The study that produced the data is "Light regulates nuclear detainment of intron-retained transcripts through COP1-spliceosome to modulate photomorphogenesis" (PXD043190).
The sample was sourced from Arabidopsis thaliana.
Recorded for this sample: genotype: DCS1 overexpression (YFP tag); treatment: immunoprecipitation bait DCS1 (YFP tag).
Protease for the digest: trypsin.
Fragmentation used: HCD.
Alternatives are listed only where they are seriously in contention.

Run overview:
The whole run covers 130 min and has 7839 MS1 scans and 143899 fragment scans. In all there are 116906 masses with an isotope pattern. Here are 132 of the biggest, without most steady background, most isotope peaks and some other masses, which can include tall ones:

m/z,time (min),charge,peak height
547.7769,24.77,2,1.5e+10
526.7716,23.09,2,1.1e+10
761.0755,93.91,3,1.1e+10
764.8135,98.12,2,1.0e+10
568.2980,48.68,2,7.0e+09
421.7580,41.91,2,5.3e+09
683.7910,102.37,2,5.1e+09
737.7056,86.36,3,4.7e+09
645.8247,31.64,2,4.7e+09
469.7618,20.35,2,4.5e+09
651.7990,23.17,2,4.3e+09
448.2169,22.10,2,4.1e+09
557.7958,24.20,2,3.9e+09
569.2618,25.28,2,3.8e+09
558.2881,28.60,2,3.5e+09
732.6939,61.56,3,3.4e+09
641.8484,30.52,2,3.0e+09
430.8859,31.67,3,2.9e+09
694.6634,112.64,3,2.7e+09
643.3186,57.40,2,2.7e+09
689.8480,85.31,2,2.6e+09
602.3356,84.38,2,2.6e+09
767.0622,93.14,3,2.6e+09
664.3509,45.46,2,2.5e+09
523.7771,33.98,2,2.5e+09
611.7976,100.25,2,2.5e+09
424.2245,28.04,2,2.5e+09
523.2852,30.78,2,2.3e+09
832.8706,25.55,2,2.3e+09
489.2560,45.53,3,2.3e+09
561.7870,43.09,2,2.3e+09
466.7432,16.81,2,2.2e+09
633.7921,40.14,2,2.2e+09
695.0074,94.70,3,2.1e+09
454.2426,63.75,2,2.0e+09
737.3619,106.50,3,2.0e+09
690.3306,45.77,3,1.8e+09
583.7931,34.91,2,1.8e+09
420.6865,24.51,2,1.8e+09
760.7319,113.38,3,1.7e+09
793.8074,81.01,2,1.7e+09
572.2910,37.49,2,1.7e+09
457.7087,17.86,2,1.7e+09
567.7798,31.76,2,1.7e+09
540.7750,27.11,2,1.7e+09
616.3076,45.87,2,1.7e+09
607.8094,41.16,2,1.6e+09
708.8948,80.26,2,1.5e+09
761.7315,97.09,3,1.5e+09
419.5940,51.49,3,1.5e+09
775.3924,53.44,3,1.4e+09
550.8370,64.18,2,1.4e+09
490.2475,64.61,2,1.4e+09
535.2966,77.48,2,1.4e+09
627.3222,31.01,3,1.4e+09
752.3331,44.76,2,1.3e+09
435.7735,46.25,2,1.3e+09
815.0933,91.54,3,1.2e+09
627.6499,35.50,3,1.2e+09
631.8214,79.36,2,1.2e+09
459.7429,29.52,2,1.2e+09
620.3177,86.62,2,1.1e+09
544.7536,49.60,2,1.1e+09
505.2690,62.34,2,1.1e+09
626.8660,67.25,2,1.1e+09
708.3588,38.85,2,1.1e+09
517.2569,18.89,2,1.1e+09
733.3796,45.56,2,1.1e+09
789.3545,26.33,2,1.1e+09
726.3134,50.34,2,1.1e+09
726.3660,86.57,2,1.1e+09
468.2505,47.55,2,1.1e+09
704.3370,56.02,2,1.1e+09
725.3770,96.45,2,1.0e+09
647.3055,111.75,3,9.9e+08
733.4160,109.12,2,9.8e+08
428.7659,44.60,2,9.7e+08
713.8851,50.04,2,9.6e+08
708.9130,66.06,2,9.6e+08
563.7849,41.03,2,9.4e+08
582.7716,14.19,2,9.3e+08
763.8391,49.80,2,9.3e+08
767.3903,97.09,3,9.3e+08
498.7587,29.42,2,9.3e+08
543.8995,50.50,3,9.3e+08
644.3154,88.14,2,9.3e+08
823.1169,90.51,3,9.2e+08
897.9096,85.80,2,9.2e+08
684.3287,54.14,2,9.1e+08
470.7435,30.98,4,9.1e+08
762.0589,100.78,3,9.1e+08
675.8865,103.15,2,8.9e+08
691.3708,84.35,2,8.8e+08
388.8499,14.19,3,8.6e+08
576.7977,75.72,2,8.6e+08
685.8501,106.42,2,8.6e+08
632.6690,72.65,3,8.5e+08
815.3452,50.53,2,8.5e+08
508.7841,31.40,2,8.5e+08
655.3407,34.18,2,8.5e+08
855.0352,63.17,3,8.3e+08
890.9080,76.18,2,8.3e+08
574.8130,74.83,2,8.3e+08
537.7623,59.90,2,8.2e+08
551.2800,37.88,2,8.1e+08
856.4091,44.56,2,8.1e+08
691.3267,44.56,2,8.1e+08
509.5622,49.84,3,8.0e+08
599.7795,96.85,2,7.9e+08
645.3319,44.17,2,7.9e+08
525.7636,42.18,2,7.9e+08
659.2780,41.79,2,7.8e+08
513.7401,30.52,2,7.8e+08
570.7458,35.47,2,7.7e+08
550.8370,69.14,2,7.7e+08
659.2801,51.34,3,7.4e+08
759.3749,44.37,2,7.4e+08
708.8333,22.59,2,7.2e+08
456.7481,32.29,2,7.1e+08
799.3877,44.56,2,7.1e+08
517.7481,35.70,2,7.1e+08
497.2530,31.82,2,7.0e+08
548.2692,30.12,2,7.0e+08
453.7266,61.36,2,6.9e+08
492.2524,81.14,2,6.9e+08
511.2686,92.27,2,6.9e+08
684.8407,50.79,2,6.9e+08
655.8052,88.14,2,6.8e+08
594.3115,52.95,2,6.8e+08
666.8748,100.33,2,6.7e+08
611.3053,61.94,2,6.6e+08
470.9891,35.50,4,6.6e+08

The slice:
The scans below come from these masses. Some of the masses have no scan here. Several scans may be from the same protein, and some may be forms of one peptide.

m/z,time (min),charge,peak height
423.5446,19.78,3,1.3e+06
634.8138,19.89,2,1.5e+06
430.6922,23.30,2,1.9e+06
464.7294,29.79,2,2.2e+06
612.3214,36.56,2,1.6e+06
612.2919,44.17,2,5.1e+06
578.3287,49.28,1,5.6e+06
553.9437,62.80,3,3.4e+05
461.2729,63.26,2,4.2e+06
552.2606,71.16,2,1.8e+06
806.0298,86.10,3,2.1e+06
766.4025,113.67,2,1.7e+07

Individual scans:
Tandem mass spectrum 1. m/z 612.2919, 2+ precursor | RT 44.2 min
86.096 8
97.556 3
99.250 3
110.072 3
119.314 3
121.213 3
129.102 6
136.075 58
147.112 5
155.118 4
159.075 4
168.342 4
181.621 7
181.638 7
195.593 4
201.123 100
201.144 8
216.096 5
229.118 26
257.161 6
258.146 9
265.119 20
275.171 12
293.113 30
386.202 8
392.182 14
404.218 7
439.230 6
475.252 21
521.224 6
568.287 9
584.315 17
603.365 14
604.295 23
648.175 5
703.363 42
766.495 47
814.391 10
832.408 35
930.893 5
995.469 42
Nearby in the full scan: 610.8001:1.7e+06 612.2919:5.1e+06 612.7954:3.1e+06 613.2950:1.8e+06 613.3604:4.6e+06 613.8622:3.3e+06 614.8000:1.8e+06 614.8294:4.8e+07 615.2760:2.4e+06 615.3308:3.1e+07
Peaks accounted for:
147.112  y1
275.171  y2
404.218  y3
475.252  y4
604.295  y5
703.363  y6
832.408  y7
995.469  y8
229.118  b2
392.182  b3
521.224  b4
129.102  y1-H2O
257.161  y2-H2O
258.146  y2-NH3
386.202  y3-H2O
814.391  y7-H2O
201.123  a2
265.119  internal YE-CO
293.113  internal YE
86.096  imm L/I
136.075  imm Y
Possible peptides:
* DIYEVEAEQK, 0.99
Protein: Small acidic-like protein (At3g02220, Q9SRT8)

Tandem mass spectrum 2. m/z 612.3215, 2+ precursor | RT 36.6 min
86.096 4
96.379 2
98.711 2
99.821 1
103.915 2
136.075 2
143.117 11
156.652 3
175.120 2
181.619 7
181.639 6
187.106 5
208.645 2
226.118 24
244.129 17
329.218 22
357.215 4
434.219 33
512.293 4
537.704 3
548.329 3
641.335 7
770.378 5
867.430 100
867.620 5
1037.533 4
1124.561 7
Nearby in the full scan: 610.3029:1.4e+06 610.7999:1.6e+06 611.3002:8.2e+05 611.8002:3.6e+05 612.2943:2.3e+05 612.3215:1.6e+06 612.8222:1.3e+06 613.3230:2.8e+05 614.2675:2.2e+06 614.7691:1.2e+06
Peaks accounted for:
175.120  y1
512.293  y4
641.335  y5
770.378  y6
867.430  y7
434.219  y7(2+)
1037.533  y9
1124.561  y10
187.106  b2
244.129  b3
357.215  b4
226.118  b3-H2O
329.218  a4
86.096  imm L/I
Possible peptides:
* VSGIPEEHLSR, 0.99
Protein: NADH dehydrogenase [ubiquinone] iron-sulfur protein 4, mitochondrial (FRO1, Q9FJW4)

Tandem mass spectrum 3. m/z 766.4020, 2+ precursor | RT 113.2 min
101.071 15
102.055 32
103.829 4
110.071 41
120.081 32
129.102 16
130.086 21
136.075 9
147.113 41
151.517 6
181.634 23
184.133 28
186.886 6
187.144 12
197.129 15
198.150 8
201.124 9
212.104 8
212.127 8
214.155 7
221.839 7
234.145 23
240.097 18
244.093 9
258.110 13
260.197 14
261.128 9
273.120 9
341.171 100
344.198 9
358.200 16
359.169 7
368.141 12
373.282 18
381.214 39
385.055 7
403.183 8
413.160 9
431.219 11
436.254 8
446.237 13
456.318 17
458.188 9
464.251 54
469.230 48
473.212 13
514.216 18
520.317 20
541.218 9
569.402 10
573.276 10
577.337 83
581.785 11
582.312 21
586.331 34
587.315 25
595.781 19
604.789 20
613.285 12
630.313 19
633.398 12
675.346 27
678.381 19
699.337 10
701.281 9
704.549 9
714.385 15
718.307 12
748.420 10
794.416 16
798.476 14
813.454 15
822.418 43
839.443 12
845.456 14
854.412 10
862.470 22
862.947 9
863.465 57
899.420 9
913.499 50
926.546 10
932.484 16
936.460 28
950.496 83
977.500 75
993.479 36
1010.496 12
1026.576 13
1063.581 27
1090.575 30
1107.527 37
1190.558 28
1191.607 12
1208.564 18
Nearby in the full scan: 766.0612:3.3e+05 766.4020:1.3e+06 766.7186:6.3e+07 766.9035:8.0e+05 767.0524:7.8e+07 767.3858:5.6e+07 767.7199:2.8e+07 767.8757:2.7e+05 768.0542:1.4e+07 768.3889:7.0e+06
Peaks accounted for: no ion series assigned
Possible peptides: no reliable match

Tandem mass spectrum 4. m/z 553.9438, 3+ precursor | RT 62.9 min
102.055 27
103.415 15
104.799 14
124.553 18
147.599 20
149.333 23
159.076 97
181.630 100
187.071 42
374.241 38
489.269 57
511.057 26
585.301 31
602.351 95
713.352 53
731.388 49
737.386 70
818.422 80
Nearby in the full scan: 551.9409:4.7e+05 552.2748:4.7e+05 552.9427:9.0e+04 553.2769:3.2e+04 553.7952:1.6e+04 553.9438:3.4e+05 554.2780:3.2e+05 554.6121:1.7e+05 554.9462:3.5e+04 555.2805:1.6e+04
Peaks accounted for:
374.241  y3
489.269  y4
602.351  y5
731.388  y6
818.422  y7
737.386  y12(2+)
187.071  b2
585.301  b5
713.352  b6
159.076  a2
102.055  imm E
Possible peptides:
* DALREQESELDNLK, 0.99
Protein: CID domain-containing protein (At5g10060, A0A5S9Y2V8)

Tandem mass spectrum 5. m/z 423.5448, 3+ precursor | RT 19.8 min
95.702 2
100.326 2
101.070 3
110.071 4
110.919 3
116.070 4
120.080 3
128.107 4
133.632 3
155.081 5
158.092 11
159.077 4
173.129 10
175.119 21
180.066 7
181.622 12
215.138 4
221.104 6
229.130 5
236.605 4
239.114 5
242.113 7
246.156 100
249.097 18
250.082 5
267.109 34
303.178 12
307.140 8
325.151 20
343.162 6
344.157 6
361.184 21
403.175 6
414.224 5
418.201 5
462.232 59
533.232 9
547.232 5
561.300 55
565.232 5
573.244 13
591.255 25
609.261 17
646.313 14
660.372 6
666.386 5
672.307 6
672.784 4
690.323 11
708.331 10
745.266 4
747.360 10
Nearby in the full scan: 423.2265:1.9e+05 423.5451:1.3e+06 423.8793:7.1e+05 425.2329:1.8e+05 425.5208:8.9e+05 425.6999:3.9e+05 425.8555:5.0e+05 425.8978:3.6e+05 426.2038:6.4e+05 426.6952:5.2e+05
Peaks accounted for:
175.119  y1
246.156  y2
361.184  y3
462.232  y4
561.300  y5
660.372  y6
267.109  b2
609.261  b6
708.331  b7
158.092  y1-NH3
229.130  y2-NH3
344.157  y3-NH3
249.097  b2-H2O
403.175  b4-H2O
591.255  b6-H2O
690.323  b7-H2O
239.114  a2
155.081  internal PG
242.113  internal PGS
343.162  internal PGST
110.071  imm H
Possible peptides:
* EHPGSTVVTDAR, 0.99
Protein: phosphoglucomutase (alpha-D-glucose-1,6-bisphosphate-dependent) (AT9943_LOCUS5174, A0A7G2E3S3)

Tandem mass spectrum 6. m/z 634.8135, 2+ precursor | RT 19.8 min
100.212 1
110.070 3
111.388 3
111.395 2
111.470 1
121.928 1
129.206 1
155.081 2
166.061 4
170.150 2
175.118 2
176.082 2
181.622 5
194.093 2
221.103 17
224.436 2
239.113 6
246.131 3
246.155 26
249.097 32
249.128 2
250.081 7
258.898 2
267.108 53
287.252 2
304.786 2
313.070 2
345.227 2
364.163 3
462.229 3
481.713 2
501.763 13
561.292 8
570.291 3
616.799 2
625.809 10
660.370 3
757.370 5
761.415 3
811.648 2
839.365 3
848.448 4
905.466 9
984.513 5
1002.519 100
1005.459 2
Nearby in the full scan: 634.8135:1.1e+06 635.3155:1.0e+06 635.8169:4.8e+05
The same neutral mass as scan 5, at another charge and at about the same time. The peaks in common include scan 5's b2, y1, y2, y4, y5 and y6.
Peaks accounted for:
175.118  y1
246.155  y2
462.229  y4
561.292  y5
660.370  y6
761.415  y7
848.448  y8
905.466  y9
1002.519  y10
501.763  y10(2+)
570.291  y11(2+)
267.108  b2
364.163  b3
984.513  y10-H2O
249.097  b2-H2O
1005.459  b10-H2O
239.113  a2
625.809  prec-H2O(2+)
155.081  internal PG
110.070  imm H
Possible peptides:
* EHPGSTVVTDAR, 0.99
Protein: phosphoglucomutase (alpha-D-glucose-1,6-bisphosphate-dependent) (AT9943_LOCUS5174, A0A7G2E3S3)

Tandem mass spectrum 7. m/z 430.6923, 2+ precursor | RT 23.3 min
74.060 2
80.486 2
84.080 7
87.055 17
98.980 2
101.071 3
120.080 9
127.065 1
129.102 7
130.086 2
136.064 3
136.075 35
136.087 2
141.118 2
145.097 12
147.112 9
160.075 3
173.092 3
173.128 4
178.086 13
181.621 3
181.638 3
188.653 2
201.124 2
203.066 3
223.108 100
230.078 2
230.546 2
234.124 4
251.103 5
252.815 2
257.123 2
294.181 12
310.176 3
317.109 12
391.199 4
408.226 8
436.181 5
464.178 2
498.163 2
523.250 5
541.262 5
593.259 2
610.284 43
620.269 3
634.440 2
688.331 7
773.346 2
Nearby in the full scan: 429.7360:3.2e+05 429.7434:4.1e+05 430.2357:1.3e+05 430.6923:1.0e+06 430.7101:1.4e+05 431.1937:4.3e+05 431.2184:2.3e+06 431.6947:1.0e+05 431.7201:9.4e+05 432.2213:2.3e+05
Peaks accounted for:
147.112  y1
294.181  y2
408.226  y3
523.250  y4
610.284  y5
773.346  y6
251.103  b2
129.102  y1-H2O
130.086  y1-NH3
391.199  y3-NH3
593.259  y5-NH3
223.108  a2
203.066  internal SD
230.078  internal DN
317.109  internal SDN
464.178  internal SDNF
84.080  imm K-NH3
87.055  imm N
120.080  imm F
136.075  imm Y
Possible peptides:
* SYSDNFK, 0.99
Protein: NADH dehydrogenase [ubiquinone] iron-sulfur protein 4, mitochondrial (FRO1, Q9FJW4)

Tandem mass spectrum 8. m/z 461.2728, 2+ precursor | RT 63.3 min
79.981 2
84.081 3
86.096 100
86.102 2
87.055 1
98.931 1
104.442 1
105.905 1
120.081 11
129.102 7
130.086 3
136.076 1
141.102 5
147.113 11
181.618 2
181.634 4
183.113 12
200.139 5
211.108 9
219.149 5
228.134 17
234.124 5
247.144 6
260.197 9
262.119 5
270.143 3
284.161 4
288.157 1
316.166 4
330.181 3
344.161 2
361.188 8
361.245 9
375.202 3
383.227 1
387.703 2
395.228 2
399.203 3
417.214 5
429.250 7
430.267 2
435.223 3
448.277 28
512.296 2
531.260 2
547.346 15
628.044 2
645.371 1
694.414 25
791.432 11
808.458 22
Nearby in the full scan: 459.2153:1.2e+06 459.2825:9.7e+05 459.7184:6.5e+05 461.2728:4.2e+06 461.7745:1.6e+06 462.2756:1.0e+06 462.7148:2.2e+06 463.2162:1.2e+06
Peaks accounted for:
147.113  y1
260.197  y2
361.245  y3
448.277  y4
547.346  y5
694.414  y6
808.458  y7
228.134  b2
375.202  b3
129.102  y1-H2O
130.086  y1-NH3
430.267  y4-H2O
791.432  y7-NH3
211.108  b2-NH3
200.139  a2
219.149  internal FV-CO
234.124  internal NF-CO
247.144  internal FV
262.119  internal NF
270.143  internal VST-H2O
288.157  internal VST
361.188  internal NFV
435.223  internal FVST
84.081  imm K-NH3
86.096  imm L/I
87.055  imm N
120.081  imm F
Possible peptides:
* INFVSTLK, 0.99
Protein: NADH dehydrogenase [ubiquinone] iron-sulfur protein 4, mitochondrial (FRO1, Q9FJW4)

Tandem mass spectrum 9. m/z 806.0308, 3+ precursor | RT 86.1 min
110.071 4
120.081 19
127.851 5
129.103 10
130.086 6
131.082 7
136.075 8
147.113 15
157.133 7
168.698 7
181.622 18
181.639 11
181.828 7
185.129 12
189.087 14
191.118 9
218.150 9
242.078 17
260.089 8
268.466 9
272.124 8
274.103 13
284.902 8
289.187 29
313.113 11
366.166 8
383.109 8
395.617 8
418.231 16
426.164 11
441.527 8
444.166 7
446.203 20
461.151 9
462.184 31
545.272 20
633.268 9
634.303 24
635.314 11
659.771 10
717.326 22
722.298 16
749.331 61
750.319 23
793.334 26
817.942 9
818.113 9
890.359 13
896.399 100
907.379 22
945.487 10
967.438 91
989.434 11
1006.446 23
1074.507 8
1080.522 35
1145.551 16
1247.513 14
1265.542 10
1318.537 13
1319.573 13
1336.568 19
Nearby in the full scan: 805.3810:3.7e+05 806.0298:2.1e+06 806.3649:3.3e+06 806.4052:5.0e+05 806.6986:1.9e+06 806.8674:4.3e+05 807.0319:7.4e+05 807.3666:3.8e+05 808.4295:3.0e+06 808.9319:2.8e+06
Peaks accounted for:
147.113  y1
218.150  y2
289.187  y3
418.231  y4
634.303  y6
749.331  y7
896.399  y8
967.438  y9
1080.522  y10
189.087  b2
462.184  b5
722.298  b7
793.334  b8
907.379  b9
1006.446  b10
1336.568  b14
129.103  y1-H2O
130.086  y1-NH3
366.166  y7-H2O(2+)
272.124  b3-H2O
890.359  b9-NH3
1247.513  b13-H2O
157.133  internal AL-CO
185.129  internal AL
242.078  internal GDS-H2O
260.089  internal GDS
274.103  internal TGD
446.203  internal PYAN
461.151  internal DSEE
545.272  internal PYANV
120.081  imm F
136.075  imm Y
Possible peptides:
* TSTGDPYANVGDSALAFDSEEAAK, 0.99
Protein: NADH dehydrogenase [ubiquinone] iron-sulfur protein 4, mitochondrial (FRO1, Q9FJW4)

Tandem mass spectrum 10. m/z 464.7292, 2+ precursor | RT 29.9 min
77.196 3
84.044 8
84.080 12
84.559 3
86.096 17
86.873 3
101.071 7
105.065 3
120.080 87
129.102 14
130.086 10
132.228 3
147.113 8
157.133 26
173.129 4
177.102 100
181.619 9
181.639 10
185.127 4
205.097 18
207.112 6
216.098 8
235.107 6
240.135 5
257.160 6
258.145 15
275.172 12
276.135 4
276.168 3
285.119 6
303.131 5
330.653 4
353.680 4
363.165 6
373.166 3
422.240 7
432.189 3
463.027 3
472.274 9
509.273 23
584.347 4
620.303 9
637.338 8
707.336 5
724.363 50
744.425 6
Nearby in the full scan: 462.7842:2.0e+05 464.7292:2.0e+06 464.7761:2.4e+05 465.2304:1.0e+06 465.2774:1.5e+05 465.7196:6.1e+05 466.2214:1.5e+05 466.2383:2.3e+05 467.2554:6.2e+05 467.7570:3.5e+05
Peaks accounted for:
147.113  y1
275.172  y2
422.240  y3
509.273  y4
637.338  y5
724.363  y6
205.097  b2
129.102  y1-H2O
130.086  y1-NH3
257.160  y2-H2O
258.145  y2-NH3
620.303  y5-NH3
707.336  y6-NH3
353.680  y6-H2O(2+)
177.102  a2
207.112  internal FS-CO
216.098  internal SQ
235.107  internal FS
276.135  internal FQ
285.119  internal SQS-H2O
303.131  internal SQS
363.165  internal FSQ
84.044  imm Q-NH3
84.080  imm K-NH3
101.071  imm Q
120.080  imm F
Possible peptides:
* GFSQSFQK, 0.99
Protein: Cell division protein FtsZ homolog 1, chloroplastic (FTSZ1, Q42545)

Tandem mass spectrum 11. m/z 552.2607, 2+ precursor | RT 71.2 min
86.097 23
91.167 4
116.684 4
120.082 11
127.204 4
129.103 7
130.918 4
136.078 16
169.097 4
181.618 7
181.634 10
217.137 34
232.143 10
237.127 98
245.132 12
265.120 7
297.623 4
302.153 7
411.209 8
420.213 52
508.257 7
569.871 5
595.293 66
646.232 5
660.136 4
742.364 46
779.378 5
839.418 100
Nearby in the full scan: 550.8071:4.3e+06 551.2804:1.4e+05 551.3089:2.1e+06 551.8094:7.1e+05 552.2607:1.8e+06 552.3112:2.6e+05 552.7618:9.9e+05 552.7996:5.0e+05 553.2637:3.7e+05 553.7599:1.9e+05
Peaks accounted for:
232.143  y2
508.257  y4
595.293  y5
742.364  y6
839.418  y7
420.213  y7(2+)
265.120  b2
411.209  y7-H2O(2+)
237.127  a2
217.137  internal PF-CO
245.132  internal PF
120.082  imm F
136.078  imm Y
Possible peptides:
* TYPFSFEGR, 0.99
Protein: Cell division protein FtsZ homolog 1, chloroplastic (FTSZ1, Q42545)

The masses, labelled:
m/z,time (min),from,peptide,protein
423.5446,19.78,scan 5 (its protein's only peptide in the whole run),EHPGSTVVTDAR,"phosphoglucomutase (alpha-D-glucose-1,6-bisphosphate-dependent) (A0A7G2E3S3) (rests on one peptide)"
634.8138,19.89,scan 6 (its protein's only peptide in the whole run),EHPGSTVVTDAR,"phosphoglucomutase (alpha-D-glucose-1,6-bisphosphate-dependent) (A0A7G2E3S3) (rests on one peptide)"
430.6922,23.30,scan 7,SYSDNFK,FRO1
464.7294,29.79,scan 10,GFSQSFQK,FTSZ1
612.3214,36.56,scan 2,VSGIPEEHLSR,FRO1
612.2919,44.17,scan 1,DIYEVEAEQK,Small acidic-like protein (Q9SRT8)
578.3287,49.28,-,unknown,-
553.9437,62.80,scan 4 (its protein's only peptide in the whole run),DALREQESELDNLK,CID domain-containing protein (A0A5S9Y2V8) (rests on one peptide)
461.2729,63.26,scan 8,INFVSTLK,FRO1
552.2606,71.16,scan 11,TYPFSFEGR,FTSZ1
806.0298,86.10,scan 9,TSTGDPYANVGDSALAFDSEEAAK,FRO1
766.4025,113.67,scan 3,unknown,-

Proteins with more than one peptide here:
- Scans 2, 7, 8 and 9: 4 peptides of NADH dehydrogenase [ubiquinone] iron-sulfur protein 4, mitochondrial (FRO1, Q9FJW4). These scans cover residues 42-52, 76-83, 92-115 and 139-145 of its 154 residues.
- Scans 10 and 11: 2 peptides of Cell division protein FtsZ homolog 1, chloroplastic (FTSZ1, Q42545). These scans cover residues 195-203 and 376-383 of its 433 residues.